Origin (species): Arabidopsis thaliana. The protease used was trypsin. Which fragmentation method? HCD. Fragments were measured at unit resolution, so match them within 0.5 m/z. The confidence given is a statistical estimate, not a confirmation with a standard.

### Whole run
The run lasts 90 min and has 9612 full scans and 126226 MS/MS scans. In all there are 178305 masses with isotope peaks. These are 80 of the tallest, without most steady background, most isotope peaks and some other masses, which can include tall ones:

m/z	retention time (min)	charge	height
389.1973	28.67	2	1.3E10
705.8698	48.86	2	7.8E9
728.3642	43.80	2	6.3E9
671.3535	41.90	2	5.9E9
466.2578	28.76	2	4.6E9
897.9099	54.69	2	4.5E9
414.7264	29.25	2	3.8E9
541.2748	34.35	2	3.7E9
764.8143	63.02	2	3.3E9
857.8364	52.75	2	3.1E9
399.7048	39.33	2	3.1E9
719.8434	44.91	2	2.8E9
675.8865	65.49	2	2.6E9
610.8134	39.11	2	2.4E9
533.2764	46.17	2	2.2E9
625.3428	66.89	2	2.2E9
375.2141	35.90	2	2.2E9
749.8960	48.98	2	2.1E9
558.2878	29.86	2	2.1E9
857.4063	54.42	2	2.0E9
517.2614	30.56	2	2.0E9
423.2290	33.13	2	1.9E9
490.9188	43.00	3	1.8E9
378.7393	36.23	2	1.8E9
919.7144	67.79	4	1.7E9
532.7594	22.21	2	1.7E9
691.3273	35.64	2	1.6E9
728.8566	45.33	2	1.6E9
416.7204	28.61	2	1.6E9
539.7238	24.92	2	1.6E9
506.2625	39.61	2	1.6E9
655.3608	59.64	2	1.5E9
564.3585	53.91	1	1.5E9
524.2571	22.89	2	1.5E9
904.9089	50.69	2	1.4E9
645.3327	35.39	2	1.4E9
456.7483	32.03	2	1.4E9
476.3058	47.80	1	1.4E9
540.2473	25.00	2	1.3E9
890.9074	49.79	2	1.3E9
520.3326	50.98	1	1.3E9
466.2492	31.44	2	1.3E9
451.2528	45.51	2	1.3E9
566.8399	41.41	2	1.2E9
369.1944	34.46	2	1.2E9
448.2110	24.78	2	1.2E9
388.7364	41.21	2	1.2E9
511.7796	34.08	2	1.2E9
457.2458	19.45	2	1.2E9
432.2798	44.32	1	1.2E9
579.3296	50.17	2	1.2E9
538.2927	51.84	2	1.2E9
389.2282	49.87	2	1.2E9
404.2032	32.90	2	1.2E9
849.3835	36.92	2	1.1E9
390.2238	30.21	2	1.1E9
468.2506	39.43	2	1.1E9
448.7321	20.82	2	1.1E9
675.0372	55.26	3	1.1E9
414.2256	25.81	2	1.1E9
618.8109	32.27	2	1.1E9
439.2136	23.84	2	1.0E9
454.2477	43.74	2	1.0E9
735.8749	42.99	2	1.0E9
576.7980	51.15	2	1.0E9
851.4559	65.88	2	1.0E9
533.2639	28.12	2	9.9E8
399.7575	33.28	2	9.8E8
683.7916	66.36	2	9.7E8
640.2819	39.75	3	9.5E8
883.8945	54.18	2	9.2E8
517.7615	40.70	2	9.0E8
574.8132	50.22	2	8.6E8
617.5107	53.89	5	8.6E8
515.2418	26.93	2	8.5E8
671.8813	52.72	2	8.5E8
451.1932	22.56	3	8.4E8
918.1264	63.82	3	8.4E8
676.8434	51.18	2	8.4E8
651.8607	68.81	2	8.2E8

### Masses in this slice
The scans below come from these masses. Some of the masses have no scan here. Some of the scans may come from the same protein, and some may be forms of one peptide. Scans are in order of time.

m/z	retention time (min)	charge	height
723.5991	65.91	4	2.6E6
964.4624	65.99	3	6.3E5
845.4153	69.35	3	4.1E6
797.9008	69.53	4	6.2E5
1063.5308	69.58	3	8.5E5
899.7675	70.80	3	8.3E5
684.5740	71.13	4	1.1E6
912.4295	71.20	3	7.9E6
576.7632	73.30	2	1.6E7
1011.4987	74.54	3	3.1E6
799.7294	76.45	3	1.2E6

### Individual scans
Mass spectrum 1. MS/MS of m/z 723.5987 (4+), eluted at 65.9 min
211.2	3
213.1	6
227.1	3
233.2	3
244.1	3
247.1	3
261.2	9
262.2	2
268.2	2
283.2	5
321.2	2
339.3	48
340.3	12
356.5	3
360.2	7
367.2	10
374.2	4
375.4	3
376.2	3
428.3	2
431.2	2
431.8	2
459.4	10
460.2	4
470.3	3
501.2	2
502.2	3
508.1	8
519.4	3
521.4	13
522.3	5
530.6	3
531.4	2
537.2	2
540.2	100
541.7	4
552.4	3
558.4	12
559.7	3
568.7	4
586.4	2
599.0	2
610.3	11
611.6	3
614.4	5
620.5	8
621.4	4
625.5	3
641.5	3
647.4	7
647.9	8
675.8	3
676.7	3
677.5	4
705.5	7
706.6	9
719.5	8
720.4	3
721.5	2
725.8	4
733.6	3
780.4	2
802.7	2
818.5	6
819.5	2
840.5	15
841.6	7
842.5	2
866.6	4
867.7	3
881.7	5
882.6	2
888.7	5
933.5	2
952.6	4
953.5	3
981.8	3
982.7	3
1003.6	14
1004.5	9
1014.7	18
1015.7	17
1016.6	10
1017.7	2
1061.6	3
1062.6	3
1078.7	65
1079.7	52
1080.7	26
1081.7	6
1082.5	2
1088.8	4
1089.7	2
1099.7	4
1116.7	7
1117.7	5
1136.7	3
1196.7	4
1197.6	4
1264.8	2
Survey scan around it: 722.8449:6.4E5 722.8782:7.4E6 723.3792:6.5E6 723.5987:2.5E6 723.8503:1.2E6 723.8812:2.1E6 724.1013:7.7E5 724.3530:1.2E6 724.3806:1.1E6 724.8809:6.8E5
Putative IDs:
1) RTENLPEYIFYDGPPFATGLPHYGH (0.99)
Protein: Isoleucine--tRNA ligase, cytoplasmic (At4g10320, F4JLM5)
Peaks accounted for: 213.1 -> y2; 610.3 -> y5; 780.4 -> y7; 952.6 -> y9; 1196.7 -> y11; 501.2 -> b4; 614.4 -> b5; 840.5 -> b7; 1003.6 -> b8; 1116.7 -> b9; 841.6 -> b7+i; 1004.5 -> b8+i; 1117.7 -> b9+i; 1197.6 -> y11+i

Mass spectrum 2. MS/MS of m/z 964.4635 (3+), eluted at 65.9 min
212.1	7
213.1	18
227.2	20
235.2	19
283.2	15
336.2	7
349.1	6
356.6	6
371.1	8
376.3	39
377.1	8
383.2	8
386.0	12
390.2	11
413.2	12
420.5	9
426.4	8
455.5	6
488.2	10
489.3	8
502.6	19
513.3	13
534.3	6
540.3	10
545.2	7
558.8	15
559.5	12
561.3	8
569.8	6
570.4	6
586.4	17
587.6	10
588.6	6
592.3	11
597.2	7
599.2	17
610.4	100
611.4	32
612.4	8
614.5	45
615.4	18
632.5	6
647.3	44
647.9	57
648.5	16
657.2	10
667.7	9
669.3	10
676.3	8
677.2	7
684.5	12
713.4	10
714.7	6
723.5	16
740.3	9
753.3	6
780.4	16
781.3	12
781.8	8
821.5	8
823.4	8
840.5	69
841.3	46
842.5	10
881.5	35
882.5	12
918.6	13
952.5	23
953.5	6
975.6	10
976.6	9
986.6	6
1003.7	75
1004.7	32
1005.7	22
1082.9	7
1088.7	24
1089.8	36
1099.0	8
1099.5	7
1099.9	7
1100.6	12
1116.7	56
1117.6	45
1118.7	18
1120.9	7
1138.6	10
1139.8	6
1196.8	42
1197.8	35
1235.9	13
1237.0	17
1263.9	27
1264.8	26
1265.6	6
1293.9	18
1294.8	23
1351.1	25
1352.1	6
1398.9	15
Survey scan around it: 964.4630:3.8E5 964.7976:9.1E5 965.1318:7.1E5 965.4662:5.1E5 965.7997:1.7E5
Same neutral mass as scan 1, at another charge and at about the same time. Recurring here: that scan's b7, b8, b9, y2, y5, y7, y9 and y11.
Putative IDs:
1) RTENLPEYIFYDGPPFATGLPHYGH (0.99)
Protein: Isoleucine--tRNA ligase, cytoplasmic (At4g10320, F4JLM5)
Peaks accounted for: 213.1 -> y2; 376.3 -> y3; 513.3 -> y4; 610.4 -> y5; 723.5 -> y6; 780.4 -> y7; 881.5 -> y8; 952.5 -> y9; 1196.8 -> y11; 599.2 -> y11^2; 1293.9 -> y12; 647.3 -> y12^2; 614.5 -> b5; 356.6 -> b6^2; 840.5 -> b7; 1003.7 -> b8; 502.6 -> b8^2; 1116.7 -> b9; 1263.9 -> b10; 632.5 -> b10^2; 986.6 -> b8-17; 975.6 -> a8; 1088.7 -> a9; 1398.9 -> a11; 611.4 -> y5+i; 615.4 -> b5+i; 841.3 -> b7+i; 882.5 -> y8+i; 953.5 -> y9+i; 1004.7 -> b8+i; 1117.6 -> b9+i; 1197.8 -> y11+i; 1264.8 -> b10+i

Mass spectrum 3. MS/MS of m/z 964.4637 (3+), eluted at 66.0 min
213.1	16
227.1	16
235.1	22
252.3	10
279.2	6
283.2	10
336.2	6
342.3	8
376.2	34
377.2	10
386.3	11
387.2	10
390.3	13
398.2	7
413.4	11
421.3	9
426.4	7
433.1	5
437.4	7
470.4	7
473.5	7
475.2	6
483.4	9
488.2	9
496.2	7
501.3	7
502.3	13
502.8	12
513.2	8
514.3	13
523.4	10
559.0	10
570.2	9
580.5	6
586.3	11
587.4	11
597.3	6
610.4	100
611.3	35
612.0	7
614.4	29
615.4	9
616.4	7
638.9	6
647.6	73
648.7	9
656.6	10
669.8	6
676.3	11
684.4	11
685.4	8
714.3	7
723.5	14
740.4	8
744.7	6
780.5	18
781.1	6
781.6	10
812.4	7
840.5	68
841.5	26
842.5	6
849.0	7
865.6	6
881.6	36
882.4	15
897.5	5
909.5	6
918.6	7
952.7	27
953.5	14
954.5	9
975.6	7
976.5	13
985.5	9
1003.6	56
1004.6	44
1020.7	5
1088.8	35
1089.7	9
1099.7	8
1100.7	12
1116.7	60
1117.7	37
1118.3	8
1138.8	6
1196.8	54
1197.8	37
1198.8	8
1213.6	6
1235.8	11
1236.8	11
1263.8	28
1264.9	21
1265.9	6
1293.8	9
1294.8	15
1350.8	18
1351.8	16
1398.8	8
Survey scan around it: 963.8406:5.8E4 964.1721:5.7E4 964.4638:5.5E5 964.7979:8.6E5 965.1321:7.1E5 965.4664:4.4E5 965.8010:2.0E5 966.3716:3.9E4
The same precursor as scan 2 and at about the same time. Shared peaks include scan 2's y5, y6, y7, y8, y9, y11, y12 and y12^2.
Putative IDs:
1) RTENLPEYIFYDGPPFATGLPHYGH (0.99)
Protein: Isoleucine--tRNA ligase, cytoplasmic (At4g10320, F4JLM5)
Peaks accounted for: 213.1 -> y2; 376.2 -> y3; 513.2 -> y4; 610.4 -> y5; 723.5 -> y6; 780.5 -> y7; 881.6 -> y8; 952.7 -> y9; 1196.8 -> y11; 1293.8 -> y12; 647.6 -> y12^2; 1350.8 -> y13; 676.3 -> y13^2; 501.3 -> b4; 614.4 -> b5; 840.5 -> b7; 1003.6 -> b8; 502.3 -> b8^2; 1116.7 -> b9; 559.0 -> b9^2; 1263.8 -> b10; 483.4 -> b4-18; 985.5 -> b8-18; 975.6 -> a8; 1235.8 -> a10; 1398.8 -> a11; 1099.7 -> y10 or b9-17; 377.2 -> y3+i; 611.3 -> y5+i; 615.4 -> b5+i; 841.5 -> b7+i; 882.4 -> y8+i; 953.5 -> y9+i; 1004.6 -> b8+i; 1117.7 -> b9+i; 1197.8 -> y11+i; 1264.9 -> b10+i; 1351.8 -> y13+i

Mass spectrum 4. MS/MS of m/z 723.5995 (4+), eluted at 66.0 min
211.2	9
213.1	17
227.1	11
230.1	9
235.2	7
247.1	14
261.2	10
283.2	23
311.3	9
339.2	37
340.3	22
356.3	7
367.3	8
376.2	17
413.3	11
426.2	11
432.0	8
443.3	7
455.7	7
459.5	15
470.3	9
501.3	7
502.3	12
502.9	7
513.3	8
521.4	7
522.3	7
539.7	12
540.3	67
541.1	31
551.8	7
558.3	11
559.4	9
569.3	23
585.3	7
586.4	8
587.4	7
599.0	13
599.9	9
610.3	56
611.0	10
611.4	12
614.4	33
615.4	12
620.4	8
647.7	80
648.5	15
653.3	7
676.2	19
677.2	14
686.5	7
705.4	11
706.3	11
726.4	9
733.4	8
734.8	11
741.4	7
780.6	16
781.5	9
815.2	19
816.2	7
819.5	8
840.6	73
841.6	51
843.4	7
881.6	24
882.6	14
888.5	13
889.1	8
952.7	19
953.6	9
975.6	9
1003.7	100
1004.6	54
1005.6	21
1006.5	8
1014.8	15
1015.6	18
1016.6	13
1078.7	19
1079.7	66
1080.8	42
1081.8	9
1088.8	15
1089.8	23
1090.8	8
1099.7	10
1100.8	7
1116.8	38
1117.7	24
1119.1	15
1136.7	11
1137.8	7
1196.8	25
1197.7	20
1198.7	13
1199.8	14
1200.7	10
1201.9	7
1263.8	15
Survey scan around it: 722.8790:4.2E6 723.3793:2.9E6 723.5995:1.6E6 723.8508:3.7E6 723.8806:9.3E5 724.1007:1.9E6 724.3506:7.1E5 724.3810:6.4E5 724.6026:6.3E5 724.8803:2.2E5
The same neutral mass as scan 2, in a different charge state and at about the same time. Recurring here: scan 2's y4, y5, y7, y8, y9, y11, y11^2 and y12^2.
Putative IDs:
1) RTENLPEYIFYDGPPFATGLPHYGH (0.99)
Protein: Isoleucine--tRNA ligase, cytoplasmic (At4g10320, F4JLM5)
Peaks accounted for: 213.1 -> y2; 376.2 -> y3; 513.3 -> y4; 610.3 -> y5; 780.6 -> y7; 881.6 -> y8; 952.7 -> y9; 1099.7 -> y10; 1196.8 -> y11; 599.0 -> y11^2; 647.7 -> y12^2; 676.2 -> y13^2; 733.4 -> y14^2; 815.2 -> y15^2; 501.3 -> b4; 614.4 -> b5; 356.3 -> b6^2; 840.6 -> b7; 1003.7 -> b8; 502.3 -> b8^2; 1116.8 -> b9; 1263.8 -> b10; 586.4 -> a5; 615.4 -> b5+i; 781.5 -> y7+i; 841.6 -> b7+i; 882.6 -> y8+i; 953.6 -> y9+i; 1004.6 -> b8+i; 1100.8 -> y10+i; 1117.7 -> b9+i; 1197.7 -> y11+i

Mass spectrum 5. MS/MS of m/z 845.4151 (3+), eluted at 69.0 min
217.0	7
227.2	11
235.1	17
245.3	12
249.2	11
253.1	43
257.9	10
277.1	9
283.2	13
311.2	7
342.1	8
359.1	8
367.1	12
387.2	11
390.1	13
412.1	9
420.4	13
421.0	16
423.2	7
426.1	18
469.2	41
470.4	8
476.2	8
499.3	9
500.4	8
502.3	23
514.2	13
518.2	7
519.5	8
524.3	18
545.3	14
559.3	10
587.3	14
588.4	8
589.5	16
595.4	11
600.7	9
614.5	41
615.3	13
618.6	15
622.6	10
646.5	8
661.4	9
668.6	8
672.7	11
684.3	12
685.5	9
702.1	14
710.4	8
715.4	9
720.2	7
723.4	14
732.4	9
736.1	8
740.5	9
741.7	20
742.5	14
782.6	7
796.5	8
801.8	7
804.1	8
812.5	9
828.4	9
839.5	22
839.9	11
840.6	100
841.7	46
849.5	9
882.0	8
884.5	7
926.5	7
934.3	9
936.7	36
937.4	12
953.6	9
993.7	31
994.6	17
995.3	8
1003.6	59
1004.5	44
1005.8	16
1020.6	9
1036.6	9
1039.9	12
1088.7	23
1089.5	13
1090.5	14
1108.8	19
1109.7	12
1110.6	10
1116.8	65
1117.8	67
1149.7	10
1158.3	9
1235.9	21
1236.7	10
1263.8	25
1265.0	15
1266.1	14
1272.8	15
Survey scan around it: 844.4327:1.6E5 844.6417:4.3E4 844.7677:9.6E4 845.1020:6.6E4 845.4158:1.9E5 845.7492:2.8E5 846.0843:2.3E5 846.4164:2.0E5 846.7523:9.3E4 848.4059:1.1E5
Relative to scan 1, this peptide measures about 357.14 Da lighter. Shared peaks include that scan's b5, b7, b8 and b9. Moved by the same mass: that scan's y5 to 253.1 (y2 here), y7 to 423.2 (y4 here), y9 to 595.4 (y6 here).
Putative IDs:
1) RTENLPEYIFYDGPPFATGLPH (0.99)
Protein: Isoleucine--tRNA ligase, cytoplasmic (At4g10320, F4JLM5)
Peaks accounted for: 253.1 -> y2; 423.2 -> y4; 524.3 -> y5; 595.4 -> y6; 936.7 -> y9; 469.2 -> y9^2; 993.7 -> y10; 1108.8 -> y11; 614.5 -> b5; 840.6 -> b7; 1003.6 -> b8; 502.3 -> b8^2; 1116.8 -> b9; 1263.8 -> b10; 615.3 -> b5+i; 841.7 -> b7+i; 994.6 -> y10+i; 1004.5 -> b8+i; 1109.7 -> y11+i

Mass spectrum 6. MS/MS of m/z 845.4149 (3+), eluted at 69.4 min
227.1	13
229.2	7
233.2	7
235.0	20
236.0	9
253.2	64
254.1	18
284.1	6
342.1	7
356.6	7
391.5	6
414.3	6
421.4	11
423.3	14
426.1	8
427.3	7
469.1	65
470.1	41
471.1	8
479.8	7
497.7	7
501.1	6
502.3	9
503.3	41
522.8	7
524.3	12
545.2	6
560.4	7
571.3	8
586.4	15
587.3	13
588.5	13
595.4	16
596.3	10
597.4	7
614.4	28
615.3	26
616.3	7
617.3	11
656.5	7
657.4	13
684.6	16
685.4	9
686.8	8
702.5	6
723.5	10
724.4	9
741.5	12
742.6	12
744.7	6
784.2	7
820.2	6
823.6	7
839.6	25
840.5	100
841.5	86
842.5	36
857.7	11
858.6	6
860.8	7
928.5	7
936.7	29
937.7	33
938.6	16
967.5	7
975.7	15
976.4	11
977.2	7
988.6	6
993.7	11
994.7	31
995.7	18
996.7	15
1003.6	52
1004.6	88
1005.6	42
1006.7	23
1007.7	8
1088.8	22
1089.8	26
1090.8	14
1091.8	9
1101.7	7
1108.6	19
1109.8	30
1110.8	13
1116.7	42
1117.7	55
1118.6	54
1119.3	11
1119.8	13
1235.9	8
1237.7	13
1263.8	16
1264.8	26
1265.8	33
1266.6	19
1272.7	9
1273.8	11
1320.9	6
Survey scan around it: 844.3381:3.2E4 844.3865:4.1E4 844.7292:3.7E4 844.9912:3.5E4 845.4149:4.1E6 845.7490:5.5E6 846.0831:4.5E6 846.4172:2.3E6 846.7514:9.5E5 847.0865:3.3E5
The same precursor as scan 5 and at about the same time. The peaks in common include that scan's y2, y4, y5, y6, y9, y9^2, y10 and y11.
Putative IDs:
1) RTENLPEYIFYDGPPFATGLPH (0.99)
Protein: Isoleucine--tRNA ligase, cytoplasmic (At4g10320, F4JLM5)
Peaks accounted for: 253.2 -> y2; 423.3 -> y4; 524.3 -> y5; 595.4 -> y6; 742.6 -> y7; 936.7 -> y9; 469.1 -> y9^2; 993.7 -> y10; 1108.6 -> y11; 614.4 -> b5; 840.5 -> b7; 1003.6 -> b8; 502.3 -> b8^2; 1116.7 -> b9; 1263.8 -> b10; 823.6 -> b7-17; 586.4 -> a5; 975.7 -> y10-18 or a8

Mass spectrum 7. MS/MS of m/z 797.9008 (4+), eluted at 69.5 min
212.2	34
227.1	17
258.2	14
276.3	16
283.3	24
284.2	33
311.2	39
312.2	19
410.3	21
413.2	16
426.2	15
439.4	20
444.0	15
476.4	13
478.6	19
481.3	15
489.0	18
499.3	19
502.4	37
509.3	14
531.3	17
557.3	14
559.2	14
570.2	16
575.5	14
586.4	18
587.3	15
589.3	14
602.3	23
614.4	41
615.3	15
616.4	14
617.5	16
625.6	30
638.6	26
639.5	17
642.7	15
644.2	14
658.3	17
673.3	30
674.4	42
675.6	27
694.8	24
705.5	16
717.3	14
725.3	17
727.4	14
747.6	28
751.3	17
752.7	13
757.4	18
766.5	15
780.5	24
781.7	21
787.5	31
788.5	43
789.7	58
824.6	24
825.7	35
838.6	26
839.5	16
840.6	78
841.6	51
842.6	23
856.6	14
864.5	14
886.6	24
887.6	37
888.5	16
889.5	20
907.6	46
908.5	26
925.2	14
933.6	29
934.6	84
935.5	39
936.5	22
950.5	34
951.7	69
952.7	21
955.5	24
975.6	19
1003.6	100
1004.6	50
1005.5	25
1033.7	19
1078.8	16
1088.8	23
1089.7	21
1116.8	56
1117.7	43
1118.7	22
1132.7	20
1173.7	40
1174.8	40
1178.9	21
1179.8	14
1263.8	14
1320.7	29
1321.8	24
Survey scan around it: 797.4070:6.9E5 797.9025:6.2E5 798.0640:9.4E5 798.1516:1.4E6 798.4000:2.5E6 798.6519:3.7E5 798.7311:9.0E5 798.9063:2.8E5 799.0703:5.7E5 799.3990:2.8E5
Compared with scan 3, the neutral mass is about 297.20 Da heavier. Recurring here: scan 3's b5, b7, b8, b8^2 and b9. Shifted by that mass, divided by the ion's charge: that scan's y3 to 673.3 (y6 here), y5 to 907.6 (y8 here), y8 to 1178.9 (y11 here), y13^2 to 824.6 (y16^2 here).
Putative IDs:
1) RTENLPEYIFYDGPPFATGLPHYGHILA (0.99)
Protein: Isoleucine--tRNA ligase, cytoplasmic (At4g10320, F4JLM5)
Peaks accounted for: 673.3 -> y6; 907.6 -> y8; 1178.9 -> y11; 625.6 -> y12^2; 747.6 -> y14^2; 824.6 -> y16^2; 258.2 -> b2; 614.4 -> b5; 840.6 -> b7; 1003.6 -> b8; 502.4 -> b8^2; 1116.8 -> b9; 1132.7 -> b20-18^2; 975.6 -> a8; 615.3 -> b5+i; 841.6 -> b7+i; 908.5 -> y8+i; 1004.6 -> b8+i; 1117.7 -> b9+i; 1179.8 -> y11+i

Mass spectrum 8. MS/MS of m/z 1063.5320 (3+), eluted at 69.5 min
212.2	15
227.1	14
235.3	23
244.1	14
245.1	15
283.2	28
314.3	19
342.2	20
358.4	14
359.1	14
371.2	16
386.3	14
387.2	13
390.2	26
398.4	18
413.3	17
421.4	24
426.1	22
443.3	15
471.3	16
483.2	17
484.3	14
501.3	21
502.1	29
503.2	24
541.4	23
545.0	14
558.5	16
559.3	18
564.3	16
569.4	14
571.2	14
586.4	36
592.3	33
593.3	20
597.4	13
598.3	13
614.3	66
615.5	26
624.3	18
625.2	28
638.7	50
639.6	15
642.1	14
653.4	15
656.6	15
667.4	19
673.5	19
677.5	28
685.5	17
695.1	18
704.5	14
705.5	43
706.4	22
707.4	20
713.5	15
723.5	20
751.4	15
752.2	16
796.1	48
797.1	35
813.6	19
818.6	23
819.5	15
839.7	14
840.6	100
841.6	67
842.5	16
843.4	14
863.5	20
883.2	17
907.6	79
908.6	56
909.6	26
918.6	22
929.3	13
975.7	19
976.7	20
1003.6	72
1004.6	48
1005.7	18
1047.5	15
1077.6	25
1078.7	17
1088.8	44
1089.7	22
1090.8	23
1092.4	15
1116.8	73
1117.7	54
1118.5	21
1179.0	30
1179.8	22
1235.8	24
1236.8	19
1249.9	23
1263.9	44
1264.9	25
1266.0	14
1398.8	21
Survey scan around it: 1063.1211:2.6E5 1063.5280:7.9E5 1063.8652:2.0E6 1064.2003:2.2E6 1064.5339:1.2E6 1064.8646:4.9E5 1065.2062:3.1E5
The same neutral mass as scan 7, in a different charge state and at about the same time. Shared peaks include scan 7's b7, b8, b9, y6, y8 and y11.
Putative IDs:
1) RTENLPEYIFYDGPPFATGLPHYGHILA (0.99)
Protein: Isoleucine--tRNA ligase, cytoplasmic (At4g10320, F4JLM5)
Peaks accounted for: 673.5 -> y6; 907.6 -> y8; 1077.6 -> y10; 1179.0 -> y11; 796.1 -> y15^2; 840.6 -> b7; 1003.6 -> b8; 1116.8 -> b9; 1263.9 -> b10; 975.7 -> a8; 1088.8 -> a9; 1235.8 -> a10; 839.7 -> b14-18^2 or b22^3; 1249.9 -> y12 or b22-18^2; 841.6 -> b7+i; 908.6 -> y8+i; 1004.6 -> b8+i; 1078.7 -> y10+i; 1117.7 -> b9+i; 1179.8 -> y11+i; 1264.9 -> b10+i

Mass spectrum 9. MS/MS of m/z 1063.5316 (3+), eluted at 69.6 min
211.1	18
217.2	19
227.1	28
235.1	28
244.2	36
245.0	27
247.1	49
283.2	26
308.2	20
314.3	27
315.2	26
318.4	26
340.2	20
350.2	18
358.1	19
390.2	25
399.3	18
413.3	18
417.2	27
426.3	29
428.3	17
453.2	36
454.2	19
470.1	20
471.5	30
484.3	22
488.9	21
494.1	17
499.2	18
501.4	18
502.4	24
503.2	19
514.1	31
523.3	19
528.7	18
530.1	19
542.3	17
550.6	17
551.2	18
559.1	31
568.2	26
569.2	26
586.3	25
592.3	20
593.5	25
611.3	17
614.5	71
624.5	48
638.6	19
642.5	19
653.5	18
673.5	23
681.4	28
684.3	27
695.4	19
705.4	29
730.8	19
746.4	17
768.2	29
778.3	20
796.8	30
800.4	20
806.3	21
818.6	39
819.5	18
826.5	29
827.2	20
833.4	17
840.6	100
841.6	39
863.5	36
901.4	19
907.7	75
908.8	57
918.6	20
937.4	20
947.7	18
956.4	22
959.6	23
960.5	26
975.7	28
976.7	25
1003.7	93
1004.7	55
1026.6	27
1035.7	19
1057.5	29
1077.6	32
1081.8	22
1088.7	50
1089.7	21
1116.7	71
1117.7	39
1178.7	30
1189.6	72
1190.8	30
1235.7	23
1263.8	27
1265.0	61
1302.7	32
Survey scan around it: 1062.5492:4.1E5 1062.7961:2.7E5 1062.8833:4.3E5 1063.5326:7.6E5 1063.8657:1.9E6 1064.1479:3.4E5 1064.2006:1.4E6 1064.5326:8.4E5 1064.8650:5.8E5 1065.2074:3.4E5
Same neutral mass as scan 7, at another charge and at about the same time. Recurring here: scan 7's b5, b7, b8, b8^2, b9, y6, y8 and y11.
Putative IDs:
1) RTENLPEYIFYDGPPFATGLPHYGHILA (0.90)
Protein: Isoleucine--tRNA ligase, cytoplasmic (At4g10320, F4JLM5)
Peaks accounted for: 453.2 -> y4; 673.5 -> y6; 907.7 -> y8; 1077.6 -> y10; 1178.7 -> y11; 501.4 -> b4; 614.5 -> b5; 840.6 -> b7; 1003.7 -> b8; 502.4 -> b8^2; 1116.7 -> b9; 559.1 -> b9^2; 1263.8 -> b10; 841.6 -> b7+i; 1004.7 -> b8+i; 1117.7 -> b9+i

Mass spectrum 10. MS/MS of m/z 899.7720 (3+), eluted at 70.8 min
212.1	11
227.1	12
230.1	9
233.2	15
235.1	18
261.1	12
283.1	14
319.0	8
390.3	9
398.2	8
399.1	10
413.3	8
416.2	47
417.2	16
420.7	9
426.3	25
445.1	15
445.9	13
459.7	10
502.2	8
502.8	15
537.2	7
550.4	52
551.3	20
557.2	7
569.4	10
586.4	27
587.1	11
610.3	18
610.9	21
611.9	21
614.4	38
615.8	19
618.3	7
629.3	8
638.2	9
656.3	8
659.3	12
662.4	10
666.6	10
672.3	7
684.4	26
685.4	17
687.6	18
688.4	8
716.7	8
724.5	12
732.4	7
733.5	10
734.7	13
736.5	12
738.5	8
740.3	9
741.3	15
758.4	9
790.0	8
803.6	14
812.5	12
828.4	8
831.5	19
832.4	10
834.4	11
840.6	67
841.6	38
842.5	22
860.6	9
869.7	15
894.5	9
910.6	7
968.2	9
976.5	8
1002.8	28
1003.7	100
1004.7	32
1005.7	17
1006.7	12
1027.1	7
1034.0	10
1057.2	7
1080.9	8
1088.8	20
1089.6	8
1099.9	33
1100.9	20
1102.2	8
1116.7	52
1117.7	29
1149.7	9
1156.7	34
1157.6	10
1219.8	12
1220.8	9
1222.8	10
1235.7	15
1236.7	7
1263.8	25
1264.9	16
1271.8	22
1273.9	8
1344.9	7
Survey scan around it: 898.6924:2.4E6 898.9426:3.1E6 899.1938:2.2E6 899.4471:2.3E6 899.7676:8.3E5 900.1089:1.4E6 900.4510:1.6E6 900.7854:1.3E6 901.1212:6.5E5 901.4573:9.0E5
Relative to scan 5, the neutral mass is about 163.07 Da heavier. The peaks in common include scan 5's b5, b7, b8, b9 and b10. Shifted by that mass: that scan's y2 to 416.2 (y3 here), y4 to 586.4 (y5 here), y5 to 687.6 (y6 here), y6 to 758.4 (y7 here), y9 to 1099.9 (y10 here).
Putative IDs:
1) RTENLPEYIFYDGPPFATGLPHY (0.99)
Protein: Isoleucine--tRNA ligase, cytoplasmic (At4g10320, F4JLM5)
Peaks accounted for: 416.2 -> y3; 586.4 -> y5; 687.6 -> y6; 758.4 -> y7; 1002.8 -> y9; 1099.9 -> y10; 550.4 -> y10^2; 1271.8 -> y12; 614.4 -> b5; 840.6 -> b7; 1003.7 -> b8; 1116.7 -> b9; 1263.8 -> b10; 417.2 -> y3+i; 688.4 -> y6+i; 841.6 -> b7+i; 1004.7 -> b8+i; 1100.9 -> y10+i; 1117.7 -> b9+i; 1264.9 -> b10+i

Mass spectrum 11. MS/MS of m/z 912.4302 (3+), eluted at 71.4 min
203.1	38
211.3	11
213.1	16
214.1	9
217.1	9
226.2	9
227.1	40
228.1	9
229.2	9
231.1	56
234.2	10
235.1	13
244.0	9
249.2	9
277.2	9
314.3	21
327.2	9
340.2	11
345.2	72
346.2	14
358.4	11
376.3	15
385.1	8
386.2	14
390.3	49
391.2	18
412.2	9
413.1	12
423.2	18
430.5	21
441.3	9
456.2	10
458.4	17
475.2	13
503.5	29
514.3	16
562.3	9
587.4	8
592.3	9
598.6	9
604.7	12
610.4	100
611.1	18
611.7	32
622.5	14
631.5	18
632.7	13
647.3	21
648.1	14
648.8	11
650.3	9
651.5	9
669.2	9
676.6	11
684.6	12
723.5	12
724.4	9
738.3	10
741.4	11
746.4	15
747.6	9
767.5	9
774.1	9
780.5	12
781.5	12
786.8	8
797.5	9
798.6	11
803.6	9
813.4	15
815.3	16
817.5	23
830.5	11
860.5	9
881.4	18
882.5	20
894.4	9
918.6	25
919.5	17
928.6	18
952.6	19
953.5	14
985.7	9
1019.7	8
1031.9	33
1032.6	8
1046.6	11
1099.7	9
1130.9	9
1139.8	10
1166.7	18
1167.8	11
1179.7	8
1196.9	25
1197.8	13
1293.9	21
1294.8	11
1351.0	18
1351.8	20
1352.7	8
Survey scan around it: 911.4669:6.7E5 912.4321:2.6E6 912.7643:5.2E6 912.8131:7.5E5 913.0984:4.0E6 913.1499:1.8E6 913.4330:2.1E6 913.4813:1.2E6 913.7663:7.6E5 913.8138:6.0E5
Against scan 1, the neutral mass is about 156.10 Da lighter. The peaks in common include scan 1's y2, y5, y7 and y9. Shifted by that mass: scan 1's b4 to 345.2 (b3 here), b5 to 458.4 (b4 here), b7 to 684.6 (b6 here).
Putative IDs:
1) TENLPEYIFYDGPPFATGLPHYGH (0.99)
Protein: Isoleucine--tRNA ligase, cytoplasmic (At4g10320, F4JLM5)
Peaks accounted for: 213.1 -> y2; 376.3 -> y3; 610.4 -> y5; 723.5 -> y6; 780.5 -> y7; 881.4 -> y8; 952.6 -> y9; 1099.7 -> y10; 1293.9 -> y12; 815.3 -> y15^2; 1139.8 -> y20^2; 231.1 -> b2; 345.2 -> b3; 458.4 -> b4; 684.6 -> b6; 327.2 -> b3-18; 203.1 -> a2; 953.5 -> y9+i; 1294.8 -> y12+i

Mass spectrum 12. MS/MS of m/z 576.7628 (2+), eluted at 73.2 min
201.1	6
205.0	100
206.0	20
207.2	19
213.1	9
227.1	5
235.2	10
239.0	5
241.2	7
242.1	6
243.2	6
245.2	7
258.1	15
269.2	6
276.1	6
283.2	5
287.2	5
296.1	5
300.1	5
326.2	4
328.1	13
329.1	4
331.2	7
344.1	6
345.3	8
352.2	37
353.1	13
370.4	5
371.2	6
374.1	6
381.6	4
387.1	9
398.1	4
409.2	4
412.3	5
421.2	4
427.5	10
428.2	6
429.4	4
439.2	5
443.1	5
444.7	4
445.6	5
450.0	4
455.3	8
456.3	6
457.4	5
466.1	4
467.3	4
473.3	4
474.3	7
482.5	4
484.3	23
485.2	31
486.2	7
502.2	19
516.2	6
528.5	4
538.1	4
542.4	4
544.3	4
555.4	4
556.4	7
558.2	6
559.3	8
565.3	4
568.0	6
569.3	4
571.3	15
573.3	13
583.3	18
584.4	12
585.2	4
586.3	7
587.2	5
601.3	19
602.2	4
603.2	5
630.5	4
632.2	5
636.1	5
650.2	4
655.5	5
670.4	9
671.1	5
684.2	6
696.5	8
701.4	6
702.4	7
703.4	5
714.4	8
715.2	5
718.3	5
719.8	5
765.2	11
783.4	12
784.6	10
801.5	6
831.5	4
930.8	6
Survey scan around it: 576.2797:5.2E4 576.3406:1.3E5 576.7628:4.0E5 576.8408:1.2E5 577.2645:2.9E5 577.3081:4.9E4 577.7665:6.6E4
Putative IDs:
1) QEEDVLSFW (0.99)
Protein: Isoleucine--tRNA ligase, cytoplasmic (At4g10320, F4JLM5)
Peaks accounted for: 205.0 -> y1; 352.2 -> y2; 439.2 -> y3; 258.1 -> b2; 387.1 -> b3; 502.2 -> b4; 601.3 -> b5; 714.4 -> b6; 801.5 -> b7; 241.2 -> b2-17; 484.3 -> b4-18; 485.2 -> b4-17; 583.3 -> b5-18; 783.4 -> b7-18; 573.3 -> a5; 486.2 -> b4-17+i; 602.2 -> b5+i

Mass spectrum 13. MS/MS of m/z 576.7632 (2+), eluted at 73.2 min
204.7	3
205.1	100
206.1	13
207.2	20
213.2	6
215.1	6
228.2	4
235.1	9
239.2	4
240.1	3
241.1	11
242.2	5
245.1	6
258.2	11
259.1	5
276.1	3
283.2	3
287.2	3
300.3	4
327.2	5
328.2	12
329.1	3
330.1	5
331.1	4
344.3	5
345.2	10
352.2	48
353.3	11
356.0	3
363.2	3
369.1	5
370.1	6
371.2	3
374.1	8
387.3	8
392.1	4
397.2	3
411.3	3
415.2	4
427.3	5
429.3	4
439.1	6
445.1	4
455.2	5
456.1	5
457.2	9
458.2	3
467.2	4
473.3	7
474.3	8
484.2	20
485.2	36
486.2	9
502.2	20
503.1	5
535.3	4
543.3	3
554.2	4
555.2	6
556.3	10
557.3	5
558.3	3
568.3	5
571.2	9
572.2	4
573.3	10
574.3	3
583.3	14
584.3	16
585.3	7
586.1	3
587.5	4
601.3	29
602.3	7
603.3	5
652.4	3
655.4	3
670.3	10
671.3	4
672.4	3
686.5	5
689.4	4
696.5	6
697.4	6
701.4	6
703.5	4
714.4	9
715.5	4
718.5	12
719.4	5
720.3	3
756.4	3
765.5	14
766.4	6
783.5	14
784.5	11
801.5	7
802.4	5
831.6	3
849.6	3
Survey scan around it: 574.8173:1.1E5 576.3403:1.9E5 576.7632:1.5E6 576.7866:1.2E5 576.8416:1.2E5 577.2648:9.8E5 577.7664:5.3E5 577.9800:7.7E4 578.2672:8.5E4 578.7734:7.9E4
The same precursor as scan 12 and at about the same time. Shared peaks include scan 12's b2, b3, b4, b5, b6, b7, y1 and y2.
Putative IDs:
1) QEEDVLSFW (0.99)
Protein: Isoleucine--tRNA ligase, cytoplasmic (At4g10320, F4JLM5)
Peaks accounted for: 205.1 -> y1; 352.2 -> y2; 258.2 -> b2; 387.3 -> b3; 502.2 -> b4; 601.3 -> b5; 714.4 -> b6; 801.5 -> b7; 241.1 -> b2-17; 370.1 -> b3-17; 484.2 -> b4-18; 485.2 -> b4-17; 583.3 -> b5-18; 584.3 -> b5-17; 696.5 -> b6-18; 697.4 -> b6-17; 474.3 -> a4; 573.3 -> a5; 353.3 -> y2+i; 486.2 -> b4-17+i; 503.1 -> b4+i; 585.3 -> b5-17+i; 602.3 -> b5+i; 715.5 -> b6+i

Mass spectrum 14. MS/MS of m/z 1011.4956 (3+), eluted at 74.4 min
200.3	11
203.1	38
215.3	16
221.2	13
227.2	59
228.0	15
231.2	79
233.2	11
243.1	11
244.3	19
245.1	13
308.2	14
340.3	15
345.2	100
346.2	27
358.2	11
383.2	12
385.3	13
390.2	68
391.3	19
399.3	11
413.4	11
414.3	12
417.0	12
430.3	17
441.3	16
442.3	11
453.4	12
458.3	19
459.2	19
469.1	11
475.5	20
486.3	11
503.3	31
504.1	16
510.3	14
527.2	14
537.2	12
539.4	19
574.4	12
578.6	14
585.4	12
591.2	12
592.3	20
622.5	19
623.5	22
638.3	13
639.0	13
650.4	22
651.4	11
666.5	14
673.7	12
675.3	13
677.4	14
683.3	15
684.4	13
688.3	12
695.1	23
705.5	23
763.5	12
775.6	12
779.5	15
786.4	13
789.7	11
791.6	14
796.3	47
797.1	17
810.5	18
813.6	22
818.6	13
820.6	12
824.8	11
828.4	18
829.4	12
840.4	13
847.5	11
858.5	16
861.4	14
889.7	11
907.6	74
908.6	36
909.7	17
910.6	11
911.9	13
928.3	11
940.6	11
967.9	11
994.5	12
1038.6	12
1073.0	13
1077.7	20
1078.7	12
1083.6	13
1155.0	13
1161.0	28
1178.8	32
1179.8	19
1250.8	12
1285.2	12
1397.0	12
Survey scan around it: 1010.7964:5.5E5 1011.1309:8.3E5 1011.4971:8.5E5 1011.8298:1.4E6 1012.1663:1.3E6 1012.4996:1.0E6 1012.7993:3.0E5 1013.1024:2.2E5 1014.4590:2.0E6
Relative to scan 9, this peptide measures about 156.11 Da lighter. The peaks in common include that scan's y4, y8, y10 and y11. Shifted by that mass: scan 9's b4 to 345.2 (b3 here), b5 to 458.3 (b4 here), b8 to 847.5 (b7 here).
Putative IDs:
1) TENLPEYIFYDGPPFATGLPHYGHILA (0.99)
Protein: Isoleucine--tRNA ligase, cytoplasmic (At4g10320, F4JLM5)
Peaks accounted for: 453.4 -> y4; 227.2 -> y4^2; 510.3 -> y5; 810.5 -> y7; 907.6 -> y8; 1077.7 -> y10; 1178.8 -> y11; 796.3 -> y15^2; 231.2 -> b2; 345.2 -> b3; 458.3 -> b4; 847.5 -> b7; 928.3 -> b16^2; 441.3 -> b4-17; 203.1 -> y2 or a2; 908.6 -> y8+i; 1078.7 -> y10+i; 1179.8 -> y11+i

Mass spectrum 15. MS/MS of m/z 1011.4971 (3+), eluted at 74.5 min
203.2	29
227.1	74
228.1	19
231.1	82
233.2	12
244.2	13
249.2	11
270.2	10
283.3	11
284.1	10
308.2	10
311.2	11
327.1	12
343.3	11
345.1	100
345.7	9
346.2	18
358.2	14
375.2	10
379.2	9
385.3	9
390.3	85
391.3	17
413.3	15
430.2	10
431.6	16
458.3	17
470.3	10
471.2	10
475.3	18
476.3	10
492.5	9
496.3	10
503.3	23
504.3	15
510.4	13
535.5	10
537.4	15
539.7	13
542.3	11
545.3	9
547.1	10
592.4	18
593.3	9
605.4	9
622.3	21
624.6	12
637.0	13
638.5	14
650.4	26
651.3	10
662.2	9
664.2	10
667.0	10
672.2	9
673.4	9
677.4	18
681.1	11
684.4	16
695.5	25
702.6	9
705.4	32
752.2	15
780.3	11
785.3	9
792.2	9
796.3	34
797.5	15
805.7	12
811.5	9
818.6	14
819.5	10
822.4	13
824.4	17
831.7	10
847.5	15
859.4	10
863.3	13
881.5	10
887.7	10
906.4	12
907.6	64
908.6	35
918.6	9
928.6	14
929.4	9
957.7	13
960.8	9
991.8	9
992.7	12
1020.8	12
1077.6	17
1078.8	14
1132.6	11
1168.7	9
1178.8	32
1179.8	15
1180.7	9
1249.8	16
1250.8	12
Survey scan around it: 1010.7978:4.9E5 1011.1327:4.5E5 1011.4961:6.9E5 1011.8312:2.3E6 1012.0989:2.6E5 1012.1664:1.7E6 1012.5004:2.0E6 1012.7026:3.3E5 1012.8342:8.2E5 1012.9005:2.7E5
The same precursor as scan 14 and at about the same time. Recurring here: that scan's b4, b7, y4^2, y5, y8, y10, y11 and y15^2.
Putative IDs:
1) TENLPEYIFYDGPPFATGLPHYGHILA (0.99)
Protein: Isoleucine--tRNA ligase, cytoplasmic (At4g10320, F4JLM5)
Peaks accounted for: 203.2 -> y2; 227.1 -> y4^2; 510.4 -> y5; 673.4 -> y6; 907.6 -> y8; 1077.6 -> y10; 1178.8 -> y11; 1249.8 -> y12; 796.3 -> y15^2; 231.1 -> b2; 345.1 -> b3; 458.3 -> b4; 684.4 -> b6; 847.5 -> b7; 327.1 -> b3-18; 908.6 -> y8+i; 1078.8 -> y10+i; 1179.8 -> y11+i; 1250.8 -> y12+i

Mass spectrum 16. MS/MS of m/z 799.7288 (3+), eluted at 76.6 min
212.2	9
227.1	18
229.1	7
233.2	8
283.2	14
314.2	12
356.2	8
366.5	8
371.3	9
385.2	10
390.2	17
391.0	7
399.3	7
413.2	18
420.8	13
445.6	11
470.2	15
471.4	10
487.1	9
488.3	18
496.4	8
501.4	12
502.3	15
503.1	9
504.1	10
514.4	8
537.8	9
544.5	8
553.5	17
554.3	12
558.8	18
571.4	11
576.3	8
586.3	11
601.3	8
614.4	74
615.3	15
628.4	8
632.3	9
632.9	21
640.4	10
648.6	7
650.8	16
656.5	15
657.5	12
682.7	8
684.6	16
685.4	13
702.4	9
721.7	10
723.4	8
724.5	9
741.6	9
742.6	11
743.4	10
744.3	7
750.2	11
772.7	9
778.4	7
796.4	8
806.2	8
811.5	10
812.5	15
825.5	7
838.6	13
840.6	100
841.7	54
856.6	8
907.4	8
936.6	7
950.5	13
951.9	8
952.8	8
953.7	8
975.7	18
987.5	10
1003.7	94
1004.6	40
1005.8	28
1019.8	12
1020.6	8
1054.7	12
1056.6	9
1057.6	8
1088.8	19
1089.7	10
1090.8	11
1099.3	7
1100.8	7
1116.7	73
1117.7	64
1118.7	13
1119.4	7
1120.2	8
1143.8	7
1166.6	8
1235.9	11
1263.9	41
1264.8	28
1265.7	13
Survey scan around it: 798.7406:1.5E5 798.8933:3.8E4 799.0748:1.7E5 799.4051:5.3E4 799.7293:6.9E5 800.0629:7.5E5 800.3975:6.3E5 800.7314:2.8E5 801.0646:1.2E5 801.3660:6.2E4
Against scan 6, this peptide measures about 137.06 Da lighter. The peaks in common include scan 6's b5, b7, b8, b9 and b10. Moved by the same mass: that scan's y10 to 856.6 (y9 here).
Putative IDs:
1) RTENLPEYIFYDGPPFATGLP (0.99)
Protein: Isoleucine--tRNA ligase, cytoplasmic (At4g10320, F4JLM5)
Peaks accounted for: 229.1 -> y2; 702.4 -> y7; 856.6 -> y9; 501.4 -> b4; 614.4 -> b5; 840.6 -> b7; 420.8 -> b7^2; 1003.7 -> b8; 1116.7 -> b9; 1263.9 -> b10; 1056.6 -> b18^2; 838.6 -> y9-18; 615.3 -> b5+i; 841.7 -> b7+i; 1004.6 -> b8+i; 1117.7 -> b9+i; 1264.8 -> b10+i

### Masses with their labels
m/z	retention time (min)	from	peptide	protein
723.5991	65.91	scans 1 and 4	RTENLPEYIFYDGPPFATGLPHYGH	At4g10320
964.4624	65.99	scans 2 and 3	RTENLPEYIFYDGPPFATGLPHYGH	At4g10320
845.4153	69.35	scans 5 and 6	RTENLPEYIFYDGPPFATGLPH	At4g10320
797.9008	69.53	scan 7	RTENLPEYIFYDGPPFATGLPHYGHILA	At4g10320
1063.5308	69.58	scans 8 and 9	RTENLPEYIFYDGPPFATGLPHYGHILA	At4g10320
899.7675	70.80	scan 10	RTENLPEYIFYDGPPFATGLPHY	At4g10320
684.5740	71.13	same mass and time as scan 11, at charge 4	TENLPEYIFYDGPPFATGLPHYGH	At4g10320
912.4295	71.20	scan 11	TENLPEYIFYDGPPFATGLPHYGH	At4g10320
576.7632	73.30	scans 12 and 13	QEEDVLSFW	At4g10320
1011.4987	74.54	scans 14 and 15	TENLPEYIFYDGPPFATGLPHYGHILA	At4g10320
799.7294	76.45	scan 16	RTENLPEYIFYDGPPFATGLP	At4g10320

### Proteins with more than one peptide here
- Scans 1, 2, 3, 4, 5, 6, 7, 8, 9, 10, 11, 12, 13, 14, 15 and 16: 8 peptides of Isoleucine--tRNA ligase, cytoplasmic (At4g10320, F4JLM5). These scans cover residues 15-23 and 35-62 of its 1190 residues.